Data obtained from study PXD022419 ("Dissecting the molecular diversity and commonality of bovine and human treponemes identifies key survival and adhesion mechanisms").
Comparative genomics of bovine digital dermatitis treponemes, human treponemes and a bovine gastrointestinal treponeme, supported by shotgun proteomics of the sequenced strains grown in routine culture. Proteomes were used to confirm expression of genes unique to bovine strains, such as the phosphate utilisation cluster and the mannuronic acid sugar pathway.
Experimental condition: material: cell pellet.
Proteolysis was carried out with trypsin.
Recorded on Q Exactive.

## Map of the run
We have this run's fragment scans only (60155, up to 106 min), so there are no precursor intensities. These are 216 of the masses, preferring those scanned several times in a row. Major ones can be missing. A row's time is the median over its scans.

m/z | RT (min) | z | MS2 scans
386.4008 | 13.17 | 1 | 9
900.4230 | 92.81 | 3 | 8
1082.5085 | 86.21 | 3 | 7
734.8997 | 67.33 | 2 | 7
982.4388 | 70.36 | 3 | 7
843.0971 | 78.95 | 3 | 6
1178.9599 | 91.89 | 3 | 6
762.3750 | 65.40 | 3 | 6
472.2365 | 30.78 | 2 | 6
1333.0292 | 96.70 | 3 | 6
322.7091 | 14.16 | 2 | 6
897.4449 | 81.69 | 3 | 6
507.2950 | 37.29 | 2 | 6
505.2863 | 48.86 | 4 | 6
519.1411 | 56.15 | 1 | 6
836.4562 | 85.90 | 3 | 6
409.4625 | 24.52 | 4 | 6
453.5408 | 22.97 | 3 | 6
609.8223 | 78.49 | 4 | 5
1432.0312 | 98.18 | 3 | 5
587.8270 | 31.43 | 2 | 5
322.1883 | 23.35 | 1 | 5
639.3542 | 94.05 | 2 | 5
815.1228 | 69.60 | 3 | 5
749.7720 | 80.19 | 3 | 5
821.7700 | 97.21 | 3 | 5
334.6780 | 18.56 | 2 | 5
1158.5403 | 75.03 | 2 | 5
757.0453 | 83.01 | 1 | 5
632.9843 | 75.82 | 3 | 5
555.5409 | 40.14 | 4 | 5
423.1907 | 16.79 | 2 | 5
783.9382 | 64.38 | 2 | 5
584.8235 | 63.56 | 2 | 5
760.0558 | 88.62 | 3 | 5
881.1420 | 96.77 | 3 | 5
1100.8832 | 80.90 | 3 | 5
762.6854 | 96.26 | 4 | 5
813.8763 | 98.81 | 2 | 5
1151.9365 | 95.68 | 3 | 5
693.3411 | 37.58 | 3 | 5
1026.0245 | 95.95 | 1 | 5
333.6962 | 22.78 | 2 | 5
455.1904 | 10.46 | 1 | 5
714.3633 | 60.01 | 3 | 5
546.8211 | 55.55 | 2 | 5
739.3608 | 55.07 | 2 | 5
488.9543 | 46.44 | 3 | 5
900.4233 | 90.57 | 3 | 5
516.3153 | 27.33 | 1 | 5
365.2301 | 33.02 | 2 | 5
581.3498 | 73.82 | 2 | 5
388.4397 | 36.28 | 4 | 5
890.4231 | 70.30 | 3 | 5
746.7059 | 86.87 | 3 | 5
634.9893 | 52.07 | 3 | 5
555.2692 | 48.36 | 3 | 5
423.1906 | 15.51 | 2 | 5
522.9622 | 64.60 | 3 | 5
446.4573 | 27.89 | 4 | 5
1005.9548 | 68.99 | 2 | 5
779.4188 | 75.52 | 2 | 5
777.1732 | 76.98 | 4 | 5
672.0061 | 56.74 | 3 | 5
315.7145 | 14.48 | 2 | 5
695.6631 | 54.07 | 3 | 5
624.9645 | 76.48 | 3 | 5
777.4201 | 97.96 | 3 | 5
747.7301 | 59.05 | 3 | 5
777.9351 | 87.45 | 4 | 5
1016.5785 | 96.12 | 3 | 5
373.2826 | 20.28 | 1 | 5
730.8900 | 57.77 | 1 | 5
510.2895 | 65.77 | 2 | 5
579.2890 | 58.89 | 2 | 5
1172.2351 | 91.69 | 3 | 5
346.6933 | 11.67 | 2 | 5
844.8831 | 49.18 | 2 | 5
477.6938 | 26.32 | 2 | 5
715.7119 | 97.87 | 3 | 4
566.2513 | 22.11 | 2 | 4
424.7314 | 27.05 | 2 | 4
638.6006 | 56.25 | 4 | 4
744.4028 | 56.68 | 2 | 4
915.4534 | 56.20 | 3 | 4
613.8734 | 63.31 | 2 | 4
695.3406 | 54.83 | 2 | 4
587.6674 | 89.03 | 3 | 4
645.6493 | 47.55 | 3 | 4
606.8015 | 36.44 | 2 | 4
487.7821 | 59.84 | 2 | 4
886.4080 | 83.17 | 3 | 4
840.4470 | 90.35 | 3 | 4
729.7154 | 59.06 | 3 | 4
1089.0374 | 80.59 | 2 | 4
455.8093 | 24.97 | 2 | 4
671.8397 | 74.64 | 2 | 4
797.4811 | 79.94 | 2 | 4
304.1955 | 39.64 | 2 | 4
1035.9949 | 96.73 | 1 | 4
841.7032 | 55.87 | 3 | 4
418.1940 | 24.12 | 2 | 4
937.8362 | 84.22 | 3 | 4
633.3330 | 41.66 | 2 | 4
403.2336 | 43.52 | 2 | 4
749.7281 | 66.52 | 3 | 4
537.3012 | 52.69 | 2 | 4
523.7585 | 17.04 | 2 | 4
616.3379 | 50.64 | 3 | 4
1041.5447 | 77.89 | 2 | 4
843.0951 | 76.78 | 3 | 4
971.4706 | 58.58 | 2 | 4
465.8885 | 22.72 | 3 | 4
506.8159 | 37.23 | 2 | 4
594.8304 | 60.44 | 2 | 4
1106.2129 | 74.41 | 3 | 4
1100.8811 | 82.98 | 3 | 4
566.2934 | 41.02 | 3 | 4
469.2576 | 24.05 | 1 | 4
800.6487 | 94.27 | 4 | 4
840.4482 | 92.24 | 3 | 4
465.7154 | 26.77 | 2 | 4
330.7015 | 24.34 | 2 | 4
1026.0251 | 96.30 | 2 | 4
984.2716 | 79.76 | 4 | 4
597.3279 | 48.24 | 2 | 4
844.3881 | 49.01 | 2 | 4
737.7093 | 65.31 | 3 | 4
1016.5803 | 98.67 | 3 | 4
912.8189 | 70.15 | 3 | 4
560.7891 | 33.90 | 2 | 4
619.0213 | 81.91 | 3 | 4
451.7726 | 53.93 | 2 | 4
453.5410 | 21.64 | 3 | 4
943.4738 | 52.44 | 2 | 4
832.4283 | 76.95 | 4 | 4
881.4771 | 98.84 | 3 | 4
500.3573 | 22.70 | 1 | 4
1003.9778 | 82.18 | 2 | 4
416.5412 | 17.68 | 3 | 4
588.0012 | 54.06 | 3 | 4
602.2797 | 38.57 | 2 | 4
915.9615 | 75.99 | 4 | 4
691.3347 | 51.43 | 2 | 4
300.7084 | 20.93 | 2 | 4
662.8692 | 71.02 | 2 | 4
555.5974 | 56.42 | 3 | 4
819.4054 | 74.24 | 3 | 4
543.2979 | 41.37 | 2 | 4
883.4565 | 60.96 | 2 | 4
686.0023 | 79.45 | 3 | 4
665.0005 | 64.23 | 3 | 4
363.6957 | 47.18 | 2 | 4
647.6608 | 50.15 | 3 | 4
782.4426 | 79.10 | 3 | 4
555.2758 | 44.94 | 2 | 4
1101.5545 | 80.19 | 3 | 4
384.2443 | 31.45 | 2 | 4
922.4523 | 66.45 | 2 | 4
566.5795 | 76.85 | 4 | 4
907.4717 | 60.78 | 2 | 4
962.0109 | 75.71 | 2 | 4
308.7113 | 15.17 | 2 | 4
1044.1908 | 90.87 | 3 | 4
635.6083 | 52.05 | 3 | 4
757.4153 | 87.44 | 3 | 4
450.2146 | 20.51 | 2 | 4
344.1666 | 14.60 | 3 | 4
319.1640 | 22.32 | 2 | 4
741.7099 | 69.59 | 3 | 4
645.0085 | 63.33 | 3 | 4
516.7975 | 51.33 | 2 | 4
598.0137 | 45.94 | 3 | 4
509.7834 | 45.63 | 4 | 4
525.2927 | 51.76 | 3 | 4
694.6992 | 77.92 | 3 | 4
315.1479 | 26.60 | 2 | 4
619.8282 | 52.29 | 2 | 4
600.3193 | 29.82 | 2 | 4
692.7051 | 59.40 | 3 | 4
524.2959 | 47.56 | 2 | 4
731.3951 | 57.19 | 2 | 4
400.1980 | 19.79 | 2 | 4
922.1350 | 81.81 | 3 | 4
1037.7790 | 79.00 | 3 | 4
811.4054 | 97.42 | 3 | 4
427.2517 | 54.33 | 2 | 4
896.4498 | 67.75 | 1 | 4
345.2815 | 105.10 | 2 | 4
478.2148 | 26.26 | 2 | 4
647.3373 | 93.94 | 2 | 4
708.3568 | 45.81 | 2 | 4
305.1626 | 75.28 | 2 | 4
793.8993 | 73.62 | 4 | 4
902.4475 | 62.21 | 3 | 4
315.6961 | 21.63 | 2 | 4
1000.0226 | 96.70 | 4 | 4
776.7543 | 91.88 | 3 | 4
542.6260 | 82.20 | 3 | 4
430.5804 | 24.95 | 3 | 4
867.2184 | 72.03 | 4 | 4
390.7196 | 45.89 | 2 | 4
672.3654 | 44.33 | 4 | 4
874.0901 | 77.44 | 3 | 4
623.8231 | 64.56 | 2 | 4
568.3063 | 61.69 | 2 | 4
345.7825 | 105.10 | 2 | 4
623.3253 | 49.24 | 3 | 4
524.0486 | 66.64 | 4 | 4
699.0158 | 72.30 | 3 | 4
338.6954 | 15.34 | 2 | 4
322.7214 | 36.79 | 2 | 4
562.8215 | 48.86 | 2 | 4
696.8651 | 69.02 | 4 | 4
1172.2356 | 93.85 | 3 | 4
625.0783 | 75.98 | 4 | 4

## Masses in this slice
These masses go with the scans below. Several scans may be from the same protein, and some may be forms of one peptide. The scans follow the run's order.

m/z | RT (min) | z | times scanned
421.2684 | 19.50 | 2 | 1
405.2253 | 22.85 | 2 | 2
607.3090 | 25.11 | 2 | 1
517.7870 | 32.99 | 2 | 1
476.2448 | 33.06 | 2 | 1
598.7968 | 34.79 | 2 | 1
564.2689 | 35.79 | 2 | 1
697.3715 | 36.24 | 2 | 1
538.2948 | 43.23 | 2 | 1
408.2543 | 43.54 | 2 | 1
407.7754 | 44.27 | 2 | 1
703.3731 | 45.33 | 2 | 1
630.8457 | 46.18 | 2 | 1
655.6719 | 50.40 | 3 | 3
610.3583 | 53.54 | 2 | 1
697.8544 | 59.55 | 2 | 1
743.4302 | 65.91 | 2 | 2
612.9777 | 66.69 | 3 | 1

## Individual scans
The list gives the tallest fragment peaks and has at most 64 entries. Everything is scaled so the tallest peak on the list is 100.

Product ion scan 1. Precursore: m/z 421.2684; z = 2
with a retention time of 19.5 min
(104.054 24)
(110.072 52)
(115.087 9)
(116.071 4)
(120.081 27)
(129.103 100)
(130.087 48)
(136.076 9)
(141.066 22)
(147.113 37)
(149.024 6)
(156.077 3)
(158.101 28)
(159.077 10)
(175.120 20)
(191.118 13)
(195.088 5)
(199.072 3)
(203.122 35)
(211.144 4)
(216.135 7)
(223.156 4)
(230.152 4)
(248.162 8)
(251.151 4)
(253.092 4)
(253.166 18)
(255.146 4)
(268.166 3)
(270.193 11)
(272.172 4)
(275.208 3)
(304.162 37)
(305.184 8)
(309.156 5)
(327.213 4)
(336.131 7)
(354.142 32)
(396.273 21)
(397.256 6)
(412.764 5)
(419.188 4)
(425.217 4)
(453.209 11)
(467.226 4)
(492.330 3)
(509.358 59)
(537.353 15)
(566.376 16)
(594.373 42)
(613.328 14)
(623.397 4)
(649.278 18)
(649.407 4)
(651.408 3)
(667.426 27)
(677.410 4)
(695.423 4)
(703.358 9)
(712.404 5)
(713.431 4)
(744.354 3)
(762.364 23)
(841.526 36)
Sequence: LRGPIGTK
Probability: 99%
Runners-up: nothing close
Explained peaks:
- y1, 147.113
- y2, 248.162
- y3, 305.184
- b2, 270.193
- b3, 327.213
- b5, 537.353
- b6, 594.373
- b7, 695.423
- y1-H2O, 129.103
- y1-NH3, 130.087
- y2-H2O, 230.152
- b2-NH3, 253.166
- b7-H2O, 677.410
- a5, 509.358
- a6, 566.376
- a7, 667.426
- p, 841.526
- GPI internal, 268.166

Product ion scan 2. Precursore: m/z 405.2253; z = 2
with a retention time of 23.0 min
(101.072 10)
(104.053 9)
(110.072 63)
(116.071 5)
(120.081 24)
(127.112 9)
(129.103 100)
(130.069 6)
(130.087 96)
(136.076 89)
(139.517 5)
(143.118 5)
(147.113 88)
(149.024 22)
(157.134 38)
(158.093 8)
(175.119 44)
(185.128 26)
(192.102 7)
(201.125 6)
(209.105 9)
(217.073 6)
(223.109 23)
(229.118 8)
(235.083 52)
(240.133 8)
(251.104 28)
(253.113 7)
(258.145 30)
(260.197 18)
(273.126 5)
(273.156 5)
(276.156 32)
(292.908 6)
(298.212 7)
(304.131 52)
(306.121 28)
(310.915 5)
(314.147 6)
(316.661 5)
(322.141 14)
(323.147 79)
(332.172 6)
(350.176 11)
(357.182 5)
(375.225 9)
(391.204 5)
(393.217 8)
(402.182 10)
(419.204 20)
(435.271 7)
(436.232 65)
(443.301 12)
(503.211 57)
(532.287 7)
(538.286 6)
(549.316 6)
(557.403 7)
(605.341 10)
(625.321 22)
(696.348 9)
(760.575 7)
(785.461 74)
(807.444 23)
Sequence: IASYVEK
Probability: 99%
Runners-up: nothing close
Explained peaks:
- y1, 147.113
- y2, 276.156
- y3, 375.225
- y4, 538.286
- y5, 625.321
- y6, 696.348
- b2, 185.128
- y1-H2O, 129.103
- y1-NH3, 130.087
- y2-H2O, 258.145
- a2, 157.134
- ASY-H2O internal, 304.131
- ASY internal, 322.141
- imm(Y), 136.076
Likely also present: NHALIIK (2+, m/z 404.76): y2 260.197, b3 323.147, b4 436.232, b5 549.316, y5 557.403

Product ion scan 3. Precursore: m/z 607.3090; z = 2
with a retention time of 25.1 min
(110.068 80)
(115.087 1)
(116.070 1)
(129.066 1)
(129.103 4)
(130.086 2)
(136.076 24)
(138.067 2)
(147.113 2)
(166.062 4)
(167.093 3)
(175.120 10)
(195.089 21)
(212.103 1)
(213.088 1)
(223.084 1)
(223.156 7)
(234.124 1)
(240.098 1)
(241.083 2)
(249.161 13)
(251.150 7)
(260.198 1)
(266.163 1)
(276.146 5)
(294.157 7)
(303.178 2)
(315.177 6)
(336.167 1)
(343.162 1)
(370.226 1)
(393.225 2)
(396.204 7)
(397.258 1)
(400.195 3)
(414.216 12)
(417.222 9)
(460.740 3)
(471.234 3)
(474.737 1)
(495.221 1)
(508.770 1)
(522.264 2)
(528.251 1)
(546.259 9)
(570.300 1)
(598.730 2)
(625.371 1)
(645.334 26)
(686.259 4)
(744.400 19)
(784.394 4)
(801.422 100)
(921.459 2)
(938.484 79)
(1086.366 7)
Sequence: QETTEDIHIK
Probability: 90%
Runners-up: nothing close
Explained peaks:
- y1, 147.113
- y2, 260.198
- y3, 397.258
- y5, 625.371
- y1-H2O, 129.103
- y1-NH3, 130.086
- y8-H2O, 938.484
- b2-H2O, 240.098
- b2-NH3, 241.083
- b6-H2O, 686.259
Likely also present: YIHGVVENAGR (2+, m/z 607.82): y1 175.120, y3 303.178, b3 414.216, y4 417.222, b4 471.234, y5 546.259, b5 570.300, y6 645.334, y7 744.400, y8 801.422

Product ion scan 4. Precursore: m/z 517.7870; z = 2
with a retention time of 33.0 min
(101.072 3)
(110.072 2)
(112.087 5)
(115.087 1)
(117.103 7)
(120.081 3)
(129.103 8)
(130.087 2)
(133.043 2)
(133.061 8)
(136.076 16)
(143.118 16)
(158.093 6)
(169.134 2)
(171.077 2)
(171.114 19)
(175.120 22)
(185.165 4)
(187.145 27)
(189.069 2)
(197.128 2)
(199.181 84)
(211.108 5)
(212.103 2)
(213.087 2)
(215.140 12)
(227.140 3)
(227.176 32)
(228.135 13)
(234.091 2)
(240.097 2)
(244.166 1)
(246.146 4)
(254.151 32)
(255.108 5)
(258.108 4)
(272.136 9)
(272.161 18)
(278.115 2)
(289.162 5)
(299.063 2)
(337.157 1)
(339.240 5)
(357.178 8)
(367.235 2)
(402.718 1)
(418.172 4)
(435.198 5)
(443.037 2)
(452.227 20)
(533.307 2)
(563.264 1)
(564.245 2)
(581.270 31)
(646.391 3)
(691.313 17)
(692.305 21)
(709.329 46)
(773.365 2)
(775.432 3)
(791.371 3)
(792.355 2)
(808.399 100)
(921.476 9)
Sequence: LIVQEYNR
Probability: 99%
Runners-up: nothing close
Explained peaks:
- y1, 175.120
- y2, 289.162
- y3, 452.227
- y4, 581.270
- y5, 709.329
- y6, 808.399
- y7, 921.476
- b2, 227.176
- y1-NH3, 158.093
- y2-NH3, 272.136
- y3-NH3, 435.198
- y4-H2O, 563.264
- y4-NH3, 564.245
- y5-H2O, 691.313
- y5-NH3, 692.305
- y6-NH3, 791.371
- a2, 199.181
- VQ internal, 228.135
- QE-H2O internal, 240.097
- QE internal, 258.108
- YN internal, 278.115
- VQE internal, 357.178
- imm(Q), 101.072
- imm(R-NH3), 112.087
- imm(Y), 136.076

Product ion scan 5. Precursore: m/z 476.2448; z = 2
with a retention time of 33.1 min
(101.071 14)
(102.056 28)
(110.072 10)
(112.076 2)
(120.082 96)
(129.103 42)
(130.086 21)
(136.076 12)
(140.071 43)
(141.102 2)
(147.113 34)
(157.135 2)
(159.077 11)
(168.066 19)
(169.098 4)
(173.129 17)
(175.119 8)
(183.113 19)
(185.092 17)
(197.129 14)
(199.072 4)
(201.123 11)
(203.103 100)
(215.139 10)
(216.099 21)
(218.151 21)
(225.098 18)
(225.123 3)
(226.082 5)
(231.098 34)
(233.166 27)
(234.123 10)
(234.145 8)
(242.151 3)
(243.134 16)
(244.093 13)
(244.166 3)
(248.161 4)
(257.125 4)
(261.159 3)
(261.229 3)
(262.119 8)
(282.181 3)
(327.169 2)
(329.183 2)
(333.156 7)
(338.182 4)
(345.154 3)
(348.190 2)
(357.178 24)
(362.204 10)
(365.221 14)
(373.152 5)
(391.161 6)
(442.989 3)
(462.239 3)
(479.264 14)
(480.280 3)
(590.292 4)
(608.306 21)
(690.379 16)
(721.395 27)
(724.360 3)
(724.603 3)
Sequence: TEIENFAK
Probability: 99%
Runners-up: nothing close
Explained peaks:
- y1, 147.113
- y2, 218.151
- y3, 365.221
- y4, 479.264
- y5, 608.306
- y6, 721.395
- b2, 231.098
- y1-H2O, 129.103
- y1-NH3, 130.086
- y2-NH3, 201.123
- y3-NH3, 348.190
- y4-NH3, 462.239
- y5-H2O, 590.292
- a2, 203.103
- EI-CO internal, 215.139
- EN-CO internal, 216.099
- EI-H2O internal, 225.123
- EN-H2O internal, 226.082
- NF-CO internal, 234.123
- EI internal, 243.134
- EN internal, 244.093
- NF internal, 262.119
- NFA internal, 333.156
- IEN internal, 357.178
- ENF-H2O internal, 373.152
- ENF internal, 391.161
- imm(E), 102.056
- imm(F), 120.082

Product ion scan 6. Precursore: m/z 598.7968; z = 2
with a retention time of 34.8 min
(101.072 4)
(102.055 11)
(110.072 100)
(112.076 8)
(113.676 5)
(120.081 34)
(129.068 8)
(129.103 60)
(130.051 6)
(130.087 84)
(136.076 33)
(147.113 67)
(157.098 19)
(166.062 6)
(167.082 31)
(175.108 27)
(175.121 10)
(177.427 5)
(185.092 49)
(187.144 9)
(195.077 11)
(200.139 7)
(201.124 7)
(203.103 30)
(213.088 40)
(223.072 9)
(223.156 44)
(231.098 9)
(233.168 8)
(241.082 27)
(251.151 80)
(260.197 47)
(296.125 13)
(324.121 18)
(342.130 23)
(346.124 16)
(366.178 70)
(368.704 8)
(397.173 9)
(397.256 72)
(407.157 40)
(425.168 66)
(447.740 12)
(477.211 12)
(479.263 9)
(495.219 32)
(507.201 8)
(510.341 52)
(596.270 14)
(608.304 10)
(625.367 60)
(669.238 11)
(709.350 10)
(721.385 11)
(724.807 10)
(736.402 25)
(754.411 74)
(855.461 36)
Relative to scan 3, the neutral mass is about 17.02 Da lighter. Recurring here: scan 3's y1, y2, y3 and y5.
Sequence: [-17.0265]-QETTEDIHIK
Probability: 99%
Runners-up: nothing close
Explained peaks:
- y1, 147.113
- y2, 260.197
- y3, 397.256
- y4, 510.341
- y5, 625.367
- y6, 754.411
- y7, 855.461
- b2, 241.082
- b3, 342.130
- y1-H2O, 129.103
- y1-NH3, 130.087
- y6-H2O, 736.402
- y6-H2O++, 368.704
- b2-H2O, 223.072
- b3-H2O, 324.121
- b4-H2O, 425.168
- b6-H2O, 669.238
- a2, 213.088
- TT-CO internal, 175.108
- TT-H2O internal, 185.092
- TT internal, 203.103
- IH-CO internal, 223.156
- ET internal, 231.098
- IH internal, 251.151
- TED internal, 346.124
- DIH internal, 366.178
- DIHI internal, 479.263
- EDIH internal, 495.219
- imm(Q), 101.072
- imm(E), 102.055
- imm(H), 110.072

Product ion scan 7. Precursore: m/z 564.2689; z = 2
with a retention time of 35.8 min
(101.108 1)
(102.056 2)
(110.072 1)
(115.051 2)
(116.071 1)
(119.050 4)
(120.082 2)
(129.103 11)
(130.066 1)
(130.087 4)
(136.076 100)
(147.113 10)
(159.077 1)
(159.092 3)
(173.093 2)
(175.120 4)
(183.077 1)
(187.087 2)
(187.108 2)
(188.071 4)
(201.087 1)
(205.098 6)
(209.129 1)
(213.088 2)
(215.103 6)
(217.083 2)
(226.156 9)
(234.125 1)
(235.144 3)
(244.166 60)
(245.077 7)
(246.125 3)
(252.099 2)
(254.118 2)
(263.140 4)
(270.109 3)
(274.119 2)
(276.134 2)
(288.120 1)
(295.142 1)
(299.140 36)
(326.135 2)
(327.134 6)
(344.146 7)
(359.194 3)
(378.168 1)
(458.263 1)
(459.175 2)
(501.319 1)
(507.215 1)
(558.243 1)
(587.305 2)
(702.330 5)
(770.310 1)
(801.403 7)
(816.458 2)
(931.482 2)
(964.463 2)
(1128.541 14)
Sequence: YYVDEVDPK
Probability: 99%
Runners-up: nothing close
Explained peaks:
- y1, 147.113
- y2, 244.166
- y3, 359.194
- y4, 458.263
- y5, 587.305
- y6, 702.330
- y7, 801.403
- y8, 964.463
- b2, 327.134
- y1-H2O, 129.103
- y1-NH3, 130.087
- y2-H2O, 226.156
- a2, 299.140
- VD-CO internal, 187.108
- DP internal, 213.088
- VD internal, 215.103
- DE-CO internal, 217.083
- YV-CO internal, 235.144
- DE internal, 245.077
- YV internal, 263.140
- VDE-H2O internal, 326.135
- VDE internal, 344.146
- YVD internal, 378.168
- DEVD internal, 459.175
- imm(K), 101.108
- imm(E), 102.056
- imm(Y), 136.076

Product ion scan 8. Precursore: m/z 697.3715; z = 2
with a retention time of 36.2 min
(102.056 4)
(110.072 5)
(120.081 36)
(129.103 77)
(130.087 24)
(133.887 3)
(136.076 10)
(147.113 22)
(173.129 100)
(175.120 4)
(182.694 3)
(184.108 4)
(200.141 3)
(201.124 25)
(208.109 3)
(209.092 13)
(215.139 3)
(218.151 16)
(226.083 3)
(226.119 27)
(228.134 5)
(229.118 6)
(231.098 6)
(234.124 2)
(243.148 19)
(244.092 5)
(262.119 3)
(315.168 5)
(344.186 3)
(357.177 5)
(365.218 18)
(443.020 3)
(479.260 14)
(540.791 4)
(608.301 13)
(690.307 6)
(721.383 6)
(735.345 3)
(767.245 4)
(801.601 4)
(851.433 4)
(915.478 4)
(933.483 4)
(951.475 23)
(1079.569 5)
Compared with scan 5, this peptide measures about 442.25 Da heavier. Shared peaks include that scan's y1, y2, y3, y4, y5 and y6.
Sequence: SLNKTEIENFAK
Probability: 99%
Runners-up: nothing close
Explained peaks:
- y1, 147.113
- y2, 218.151
- y3, 365.218
- y4, 479.260
- y5, 608.301
- y6, 721.383
- y8, 951.475
- y9, 1079.569
- b2, 201.124
- b3, 315.168
- b8, 915.478
- y1-H2O, 129.103
- y1-NH3, 130.087
- y2-H2O, 200.141
- y8-H2O, 933.483
- a2, 173.129
- EN-H2O internal, 226.083
- LN internal, 228.134
- TE internal, 231.098
- NF-CO internal, 234.124
- EN internal, 244.092
- NF internal, 262.119
- IEN internal, 357.177
- imm(E), 102.056
- imm(F), 120.081

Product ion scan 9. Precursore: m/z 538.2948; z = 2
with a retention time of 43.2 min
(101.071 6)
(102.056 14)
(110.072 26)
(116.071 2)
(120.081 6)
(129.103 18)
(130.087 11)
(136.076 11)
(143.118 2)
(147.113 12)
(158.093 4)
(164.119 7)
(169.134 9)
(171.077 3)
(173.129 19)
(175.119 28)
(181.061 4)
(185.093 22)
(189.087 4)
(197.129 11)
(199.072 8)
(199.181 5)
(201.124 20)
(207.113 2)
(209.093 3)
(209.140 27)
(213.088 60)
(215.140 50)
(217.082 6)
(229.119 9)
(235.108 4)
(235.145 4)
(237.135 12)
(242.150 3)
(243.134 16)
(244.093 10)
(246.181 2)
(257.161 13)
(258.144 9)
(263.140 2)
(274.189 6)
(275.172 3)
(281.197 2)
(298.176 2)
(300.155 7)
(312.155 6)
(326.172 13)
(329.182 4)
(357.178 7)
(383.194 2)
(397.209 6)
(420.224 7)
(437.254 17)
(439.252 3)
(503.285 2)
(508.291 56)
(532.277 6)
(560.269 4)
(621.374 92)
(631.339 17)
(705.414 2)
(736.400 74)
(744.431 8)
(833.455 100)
Sequence: IEPDIAYVR
Probability: 99%
Runners-up: nothing close
Explained peaks:
- y1, 175.119
- y2, 274.189
- y3, 437.254
- y4, 508.291
- y5, 621.374
- y6, 736.400
- y7, 833.455
- b2, 243.134
- y1-NH3, 158.093
- y2-NH3, 257.161
- y3-NH3, 420.224
- a2, 215.140
- PD-CO internal, 185.093
- DI-CO internal, 201.124
- AY-CO internal, 207.113
- PD internal, 213.088
- DI internal, 229.119
- AY internal, 235.108
- YV-CO internal, 235.145
- YV internal, 263.140
- DIA internal, 300.155
- PDI internal, 326.172
- PDIA internal, 397.209
- PDIAY internal, 560.269
- imm(E), 102.056
- imm(Y), 136.076

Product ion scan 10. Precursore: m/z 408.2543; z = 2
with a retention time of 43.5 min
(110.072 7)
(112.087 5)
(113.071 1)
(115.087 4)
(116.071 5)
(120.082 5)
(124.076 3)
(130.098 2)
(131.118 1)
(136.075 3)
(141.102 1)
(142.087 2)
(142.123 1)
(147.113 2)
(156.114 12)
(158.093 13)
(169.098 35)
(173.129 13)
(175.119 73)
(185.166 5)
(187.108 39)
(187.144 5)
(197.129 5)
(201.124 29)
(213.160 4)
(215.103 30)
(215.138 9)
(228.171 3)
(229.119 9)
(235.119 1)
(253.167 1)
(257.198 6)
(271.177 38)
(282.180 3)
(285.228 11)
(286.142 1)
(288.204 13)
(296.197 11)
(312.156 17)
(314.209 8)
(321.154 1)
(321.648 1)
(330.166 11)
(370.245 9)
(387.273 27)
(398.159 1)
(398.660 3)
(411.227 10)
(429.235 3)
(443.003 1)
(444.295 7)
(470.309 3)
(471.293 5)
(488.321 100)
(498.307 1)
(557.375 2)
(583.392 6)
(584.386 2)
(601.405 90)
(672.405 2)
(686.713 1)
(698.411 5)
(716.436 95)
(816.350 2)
Sequence: VDITVLR
Probability: 99%
Runners-up: nothing close
Explained peaks:
- y1, 175.119
- y2, 288.204
- y3, 387.273
- y4, 488.321
- y5, 601.405
- y6, 716.436
- b2, 215.103
- b4, 429.235
- y1-NH3, 158.093
- y2-NH3, 271.177
- y3-NH3, 370.245
- y4-H2O, 470.309
- y4-NH3, 471.293
- y5-H2O, 583.392
- b4-H2O, 411.227
- a2, 187.108
- TV-CO internal, 173.129
- VL-CO internal, 185.166
- IT-CO internal, 187.144
- IT-H2O internal, 197.129
- TV internal, 201.124
- VL internal, 213.160
- IT internal, 215.138
- DI internal, 229.119
- ITV-H2O internal, 296.197
- DIT-H2O internal, 312.156
- ITV internal, 314.209
- DIT internal, 330.166
- imm(R-NH3), 112.087

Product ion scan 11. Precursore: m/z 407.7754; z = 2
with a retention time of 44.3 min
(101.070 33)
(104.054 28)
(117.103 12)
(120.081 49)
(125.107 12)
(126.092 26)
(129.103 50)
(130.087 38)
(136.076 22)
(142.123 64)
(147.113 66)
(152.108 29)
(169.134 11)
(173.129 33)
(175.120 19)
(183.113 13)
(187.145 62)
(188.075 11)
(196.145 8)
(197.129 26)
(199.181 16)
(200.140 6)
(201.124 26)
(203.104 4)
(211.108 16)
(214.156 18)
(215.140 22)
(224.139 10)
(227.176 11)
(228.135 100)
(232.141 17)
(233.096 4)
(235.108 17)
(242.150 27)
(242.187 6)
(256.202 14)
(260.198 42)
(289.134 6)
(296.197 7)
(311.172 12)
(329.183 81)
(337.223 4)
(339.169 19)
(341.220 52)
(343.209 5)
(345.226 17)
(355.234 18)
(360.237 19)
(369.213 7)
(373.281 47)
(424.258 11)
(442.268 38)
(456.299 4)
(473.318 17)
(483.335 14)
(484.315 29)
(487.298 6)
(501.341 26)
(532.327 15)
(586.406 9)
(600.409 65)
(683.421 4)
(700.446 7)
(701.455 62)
Sequence: LTVQLLK
Probability: 98%
Runners-up: nothing close
Explained peaks:
- y1, 147.113
- y2, 260.198
- y3, 373.281
- y4, 501.341
- y5, 600.409
- y6, 701.455
- b2, 215.140
- b4, 442.268
- y1-H2O, 129.103
- y1-NH3, 130.087
- y2-H2O, 242.187
- y4-NH3, 484.315
- b2-H2O, 197.129
- b3-H2O, 296.197
- b4-H2O, 424.258
- a2, 187.145
- TVQ-H2O internal, 311.172
- TVQ internal, 329.183
- VQL internal, 341.220
- QLL internal, 355.234
- imm(Q), 101.070

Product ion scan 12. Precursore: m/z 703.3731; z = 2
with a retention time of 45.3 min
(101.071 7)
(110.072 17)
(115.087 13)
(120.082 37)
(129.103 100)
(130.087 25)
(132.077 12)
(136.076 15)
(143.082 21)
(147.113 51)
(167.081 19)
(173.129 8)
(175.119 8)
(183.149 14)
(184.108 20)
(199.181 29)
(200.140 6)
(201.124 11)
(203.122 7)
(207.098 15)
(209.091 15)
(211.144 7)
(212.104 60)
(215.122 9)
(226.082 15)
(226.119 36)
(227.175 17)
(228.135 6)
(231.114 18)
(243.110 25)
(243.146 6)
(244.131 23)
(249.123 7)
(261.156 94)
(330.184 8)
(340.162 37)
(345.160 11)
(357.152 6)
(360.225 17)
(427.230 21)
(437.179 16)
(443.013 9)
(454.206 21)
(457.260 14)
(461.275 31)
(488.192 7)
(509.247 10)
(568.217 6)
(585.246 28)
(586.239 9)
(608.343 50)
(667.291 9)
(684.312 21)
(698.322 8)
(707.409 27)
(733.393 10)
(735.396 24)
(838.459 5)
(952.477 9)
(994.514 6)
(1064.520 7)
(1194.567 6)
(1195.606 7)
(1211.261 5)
Sequence: IPNQNMVFTVNK with an M+1 precursor
Probability: 99%
Runners-up: nothing close
Explained peaks:
- y1, 147.113
- y2, 261.156
- y3, 360.225
- y4, 461.275
- y5, 608.343
- y6, 707.409
- y7, 838.459
- b2, 211.144
- b6, 698.322
- y1-H2O, 129.103
- y1-NH3, 130.087
- y2-H2O, 243.146
- y2-NH3, 244.131
- a2, 183.149
- PNQ internal, 340.162
- NMV internal, 345.160
- NQN internal, 357.152
- PNQN internal, 454.206
- NQNM internal, 488.192
- PNQNM internal, 585.246
- PNQNMV internal, 684.312
- imm(Q), 101.071
- imm(F), 120.082

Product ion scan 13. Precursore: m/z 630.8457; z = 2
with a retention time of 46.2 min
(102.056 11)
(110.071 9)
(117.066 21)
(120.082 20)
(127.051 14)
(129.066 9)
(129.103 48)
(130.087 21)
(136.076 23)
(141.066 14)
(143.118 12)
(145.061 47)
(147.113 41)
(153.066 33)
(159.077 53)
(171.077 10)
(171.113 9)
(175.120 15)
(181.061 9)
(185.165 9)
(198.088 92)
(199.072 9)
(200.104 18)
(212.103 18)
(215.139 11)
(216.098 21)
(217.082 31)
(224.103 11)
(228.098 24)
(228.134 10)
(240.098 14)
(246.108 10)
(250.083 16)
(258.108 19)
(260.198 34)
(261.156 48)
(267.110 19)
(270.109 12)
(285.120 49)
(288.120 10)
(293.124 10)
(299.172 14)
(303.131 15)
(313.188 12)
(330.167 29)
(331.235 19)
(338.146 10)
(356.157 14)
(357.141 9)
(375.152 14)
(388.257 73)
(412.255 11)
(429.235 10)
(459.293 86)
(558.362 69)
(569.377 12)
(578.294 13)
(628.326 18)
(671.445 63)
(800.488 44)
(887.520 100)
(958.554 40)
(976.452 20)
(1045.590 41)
Sequence: GSASASEIVAGALK
Probability: 99%
Runners-up: nothing close
Explained peaks:
- y1, 147.113
- y2, 260.198
- y3, 331.235
- y4, 388.257
- y5, 459.293
- y6, 558.362
- y7, 671.445
- y8, 800.488
- y9, 887.520
- y10, 958.554
- y11, 1045.590
- b2, 145.061
- b3, 216.098
- b4, 303.131
- y1-H2O, 129.103
- y1-NH3, 130.087
- b2-H2O, 127.051
- b3-H2O, 198.088
- b4-H2O, 285.120
- b5-H2O, 356.157
- a2, 117.066
- AG internal, 129.066
- SA-H2O internal, 141.066
- VA-CO internal, 143.118
- SA internal, 159.077
- VA internal, 171.113
- SE-H2O internal, 199.072
- AGA internal, 200.104
- SE internal, 217.082
- SAS-H2O internal, 228.098
- VAG internal, 228.134
- SAS internal, 246.108
- ASE-H2O internal, 270.109
- ASE internal, 288.120
- VAGA internal, 299.172
- AGAL internal, 313.188
- SEI internal, 330.167
- SASE internal, 375.152
- SEIV internal, 429.235
- imm(E), 102.056

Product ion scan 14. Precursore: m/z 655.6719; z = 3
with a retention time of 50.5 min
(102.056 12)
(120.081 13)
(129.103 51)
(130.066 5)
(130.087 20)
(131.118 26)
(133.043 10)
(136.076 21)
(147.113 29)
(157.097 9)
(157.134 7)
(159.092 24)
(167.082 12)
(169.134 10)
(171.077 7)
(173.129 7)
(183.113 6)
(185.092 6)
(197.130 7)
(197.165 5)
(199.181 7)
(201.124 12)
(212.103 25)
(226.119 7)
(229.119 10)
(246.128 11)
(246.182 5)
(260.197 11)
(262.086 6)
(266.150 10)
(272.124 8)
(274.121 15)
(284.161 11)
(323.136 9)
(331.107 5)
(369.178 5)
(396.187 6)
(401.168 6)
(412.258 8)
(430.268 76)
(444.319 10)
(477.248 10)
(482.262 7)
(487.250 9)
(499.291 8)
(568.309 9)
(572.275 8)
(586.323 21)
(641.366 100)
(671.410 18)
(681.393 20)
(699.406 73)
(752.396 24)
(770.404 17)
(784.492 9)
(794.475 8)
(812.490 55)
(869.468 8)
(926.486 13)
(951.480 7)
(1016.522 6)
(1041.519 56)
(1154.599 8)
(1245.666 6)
Sequence: ISPPVYDLEYDEQLRK
Probability: 60%
Runners-up: IC[+57.0215]TSWATKDENVDALIK with an M+1 precursor (prob. 20%)
The fragments do not clearly separate these candidates.
Explained peaks, assuming the first:
- y1, 147.113
- y7, 951.480
- b2, 201.124
- y1-H2O, 129.103
- y1-NH3, 130.087
- y6-H2O, 770.404
- b2-H2O, 183.113
- a2, 173.129
- imm(E), 102.056
- imm(Y), 136.076
Likely also present: KAGIESIIIDGVEPNPSVK (3+, m/z 656.04): y2 246.182, y4 430.268, b5 499.291, b6 586.323, y6 641.366, b7 699.406, b8 812.490, y8 869.468, y10 1041.519, y11 1154.599

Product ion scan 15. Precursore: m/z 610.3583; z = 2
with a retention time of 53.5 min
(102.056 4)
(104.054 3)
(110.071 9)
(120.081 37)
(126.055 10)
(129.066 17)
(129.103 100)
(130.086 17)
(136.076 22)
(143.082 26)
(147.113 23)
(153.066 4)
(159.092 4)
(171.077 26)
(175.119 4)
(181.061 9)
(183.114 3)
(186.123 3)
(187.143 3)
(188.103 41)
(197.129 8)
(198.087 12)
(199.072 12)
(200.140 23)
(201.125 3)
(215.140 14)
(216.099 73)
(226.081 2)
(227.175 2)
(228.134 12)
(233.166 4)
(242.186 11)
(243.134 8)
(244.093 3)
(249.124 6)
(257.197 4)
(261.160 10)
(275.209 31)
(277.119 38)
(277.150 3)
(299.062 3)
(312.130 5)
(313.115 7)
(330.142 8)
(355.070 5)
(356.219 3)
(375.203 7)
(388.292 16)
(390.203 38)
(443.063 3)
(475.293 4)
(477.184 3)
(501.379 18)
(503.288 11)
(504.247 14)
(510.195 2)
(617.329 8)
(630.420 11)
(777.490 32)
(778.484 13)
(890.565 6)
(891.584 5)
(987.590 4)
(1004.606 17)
Sequence: NTNIFELLKK
Probability: 99%
Runners-up: nothing close
Explained peaks:
- y1, 147.113
- y2, 275.209
- y3, 388.292
- y4, 501.379
- y5, 630.420
- y6, 777.490
- y7, 890.565
- b2, 216.099
- b3, 330.142
- y1-H2O, 129.103
- y1-NH3, 130.086
- y2-H2O, 257.197
- y8-NH3, 987.590
- b2-H2O, 198.087
- b2-NH3, 199.072
- b3-H2O, 312.130
- b3-NH3, 313.115
- a2, 188.103
- NI-CO internal, 200.140
- EL-CO internal, 215.140
- LL internal, 227.175
- NI internal, 228.134
- IF-CO internal, 233.166
- LK internal, 242.186
- EL internal, 243.134
- FE-CO internal, 249.124
- IF internal, 261.160
- FE internal, 277.119
- ELL internal, 356.219
- NIF internal, 375.203
- IFE internal, 390.203
- IFEL internal, 503.288
- NIFE internal, 504.247
- imm(E), 102.056
- imm(F), 120.081

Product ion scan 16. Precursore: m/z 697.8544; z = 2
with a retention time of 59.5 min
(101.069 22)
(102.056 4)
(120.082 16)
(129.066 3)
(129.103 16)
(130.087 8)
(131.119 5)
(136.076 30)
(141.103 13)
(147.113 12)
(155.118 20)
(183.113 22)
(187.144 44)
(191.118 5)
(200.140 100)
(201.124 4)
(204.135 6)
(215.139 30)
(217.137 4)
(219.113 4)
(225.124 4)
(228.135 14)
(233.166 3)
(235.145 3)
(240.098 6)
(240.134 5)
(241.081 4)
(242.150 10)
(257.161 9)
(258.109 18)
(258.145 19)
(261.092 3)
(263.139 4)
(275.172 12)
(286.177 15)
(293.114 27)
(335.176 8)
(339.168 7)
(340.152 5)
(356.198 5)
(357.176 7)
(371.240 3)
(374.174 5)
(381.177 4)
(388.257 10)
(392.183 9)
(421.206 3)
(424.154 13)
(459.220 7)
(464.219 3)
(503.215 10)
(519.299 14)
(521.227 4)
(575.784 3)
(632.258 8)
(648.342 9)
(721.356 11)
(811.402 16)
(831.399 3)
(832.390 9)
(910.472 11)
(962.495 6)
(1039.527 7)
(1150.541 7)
Sequence: NIQEVYEMLQK
Probability: 99%
Runners-up: nothing close
Explained peaks:
- y1, 147.113
- y2, 275.172
- y3, 388.257
- y4, 519.299
- y5, 648.342
- y6, 811.402
- y7, 910.472
- y8, 1039.527
- b2, 228.135
- b3, 356.198
- y1-H2O, 129.103
- y1-NH3, 130.087
- y2-H2O, 257.161
- y2-NH3, 258.145
- y9-NH3, 1150.541
- y9-NH3++, 575.784
- b3-NH3, 339.168
- a2, 200.140
- QEV internal, 357.176
- EML internal, 374.174
- EVY internal, 392.183
- YEM internal, 424.154
- EVYE internal, 521.227
- imm(E), 102.056
- imm(Y), 136.076
Likely also present: TLAFIQGSLEMGK (2+, m/z 697.87): y2 204.135, b2 215.139, b3 286.177, y3 335.176, y4 464.219, y7 721.356, y9 962.495

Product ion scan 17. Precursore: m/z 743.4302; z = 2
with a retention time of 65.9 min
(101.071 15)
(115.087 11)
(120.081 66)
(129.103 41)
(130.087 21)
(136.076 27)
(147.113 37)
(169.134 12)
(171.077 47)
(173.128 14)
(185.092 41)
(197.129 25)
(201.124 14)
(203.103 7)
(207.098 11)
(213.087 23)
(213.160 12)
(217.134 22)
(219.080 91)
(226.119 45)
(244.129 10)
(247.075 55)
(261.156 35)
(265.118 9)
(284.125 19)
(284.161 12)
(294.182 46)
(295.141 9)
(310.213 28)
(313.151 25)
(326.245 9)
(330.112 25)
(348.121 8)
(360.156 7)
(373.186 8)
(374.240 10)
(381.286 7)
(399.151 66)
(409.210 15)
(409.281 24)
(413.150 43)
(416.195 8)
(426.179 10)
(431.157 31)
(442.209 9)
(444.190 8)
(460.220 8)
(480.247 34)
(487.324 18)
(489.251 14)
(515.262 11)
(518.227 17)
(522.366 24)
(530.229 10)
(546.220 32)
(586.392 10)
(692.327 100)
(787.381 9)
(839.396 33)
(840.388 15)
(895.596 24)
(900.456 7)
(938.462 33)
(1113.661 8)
Sequence: FPQSMPVIVLINK
Probability: 99%
Runners-up: nothing close
Explained peaks:
- y1, 147.113
- y2, 261.156
- y3, 374.240
- y4, 487.324
- y5, 586.392
- y8, 895.596
- y10, 1113.661
- b3, 373.186
- b4, 460.220
- b7, 787.381
- b8, 900.456
- y1-H2O, 129.103
- y1-NH3, 130.087
- y2-NH3, 244.129
- b4-H2O, 442.209
- a2, 217.134
- imm(Q), 101.071
- imm(F), 120.081
Likely also present: DMTTVVFPDADFK (2+, m/z 743.35): b2 247.075, y2 294.182, b3 348.121, y3 409.210, y4 480.247, y6 692.327, y7 839.396, y8 938.462

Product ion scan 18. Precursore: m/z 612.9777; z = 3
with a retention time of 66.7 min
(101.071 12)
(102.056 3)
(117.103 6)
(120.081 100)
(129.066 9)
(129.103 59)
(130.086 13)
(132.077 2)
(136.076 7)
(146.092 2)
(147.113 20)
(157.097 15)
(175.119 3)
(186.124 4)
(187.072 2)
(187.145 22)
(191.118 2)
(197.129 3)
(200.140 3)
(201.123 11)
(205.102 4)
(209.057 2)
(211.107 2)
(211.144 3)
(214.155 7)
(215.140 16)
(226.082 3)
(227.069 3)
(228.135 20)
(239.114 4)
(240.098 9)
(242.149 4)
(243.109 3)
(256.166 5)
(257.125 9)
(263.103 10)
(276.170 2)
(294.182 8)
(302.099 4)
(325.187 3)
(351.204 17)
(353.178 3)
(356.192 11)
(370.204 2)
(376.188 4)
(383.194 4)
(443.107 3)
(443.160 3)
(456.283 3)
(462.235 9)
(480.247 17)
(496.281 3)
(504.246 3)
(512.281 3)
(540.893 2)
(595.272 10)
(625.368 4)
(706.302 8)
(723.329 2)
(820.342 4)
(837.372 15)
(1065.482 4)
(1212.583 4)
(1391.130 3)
Sequence: GVVQQIFDINQDEGFK
Probability: 99%
Runners-up: nothing close
Explained peaks:
- y1, 147.113
- y2, 294.182
- y3, 351.204
- y4, 480.247
- y5, 595.272
- y6, 723.329
- y7, 837.372
- y9, 1065.482
- b2, 157.097
- b3, 256.166
- b5, 512.281
- b6, 625.368
- y1-NH3, 130.086
- y2-H2O, 276.170
- y4-H2O, 462.235
- y6-NH3, 706.302
- y7-NH3, 820.342
- a2, 129.103
- EG internal, 187.072
- VQ-CO internal, 200.140
- QI-CO internal, 214.155
- VQ internal, 228.135
- QI internal, 242.149
- NQ internal, 243.109
- QQ internal, 257.125
- FD internal, 263.103
- DEG internal, 302.099
- VQQ internal, 356.192
- IFD internal, 376.188
- QIFD internal, 504.246
- imm(Q), 101.071
- imm(E), 102.056
- imm(F), 120.081

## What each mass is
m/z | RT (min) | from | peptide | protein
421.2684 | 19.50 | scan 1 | LRGPIGTK | Peptidase, S41 family (A0A0B7H0A6)
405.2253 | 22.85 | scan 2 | IASYVEK | Peptidase, S41 family (A0A0B7H0A6)
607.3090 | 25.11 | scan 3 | QETTEDIHIK | Peptidase, S41 family (A0A0B7H0A6)
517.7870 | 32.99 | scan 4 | LIVQEYNR | Peptidase, S41 family (A0A0B7H0A6)
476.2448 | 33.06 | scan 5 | TEIENFAK | Peptidase, S41 family (A0A0B7H0A6)
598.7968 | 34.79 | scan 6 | [-17.0265]-QETTEDIHIK | Peptidase, S41 family (A0A0B7H0A6)
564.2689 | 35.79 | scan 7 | YYVDEVDPK | Peptidase, S41 family (A0A0B7H0A6)
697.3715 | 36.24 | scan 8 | SLNKTEIENFAK | Peptidase, S41 family (A0A0B7H0A6)
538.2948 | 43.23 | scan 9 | IEPDIAYVR | Peptidase, S41 family (A0A0B7H0A6)
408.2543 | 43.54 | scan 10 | VDITVLR | Peptidase, S41 family (A0A0B7H0A6)
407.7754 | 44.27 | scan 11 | LTVQLLK | Peptidase, S41 family (A0A0B7H0A6)
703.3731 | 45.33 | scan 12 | IPNQNMVFTVNK with an M+1 precursor | Peptidase, S41 family (A0A0B7H0A6)
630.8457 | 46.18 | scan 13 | GSASASEIVAGALK | Peptidase, S41 family (A0A0B7H0A6)
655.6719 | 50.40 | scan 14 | ISPPVYDLEYDEQLRK (uncertain) | Peptidase, S41 family (A0A0B7H0A6), if the peptide is right
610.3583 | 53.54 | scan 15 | NTNIFELLKK | Peptidase, S41 family (A0A0B7H0A6)
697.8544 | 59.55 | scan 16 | NIQEVYEMLQK | Peptidase, S41 family (A0A0B7H0A6)
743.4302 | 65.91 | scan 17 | FPQSMPVIVLINK | a variant or close relative of Peptidase, S41 family (A0A0B7H0A6)
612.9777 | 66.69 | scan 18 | GVVQQIFDINQDEGFK | Peptidase, S41 family (A0A0B7H0A6)

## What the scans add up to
- Scans 1, 2, 3, 4, 5, 6, 7, 8, 9, 10, 11, 12, 13, 15, 16, 17 and 18: 16 peptides of Peptidase, S41 family (TPHV1_300007, A0A0B7H0A6, Treponema phagedenis) or of its close relatives. Scan 14 may belong here too.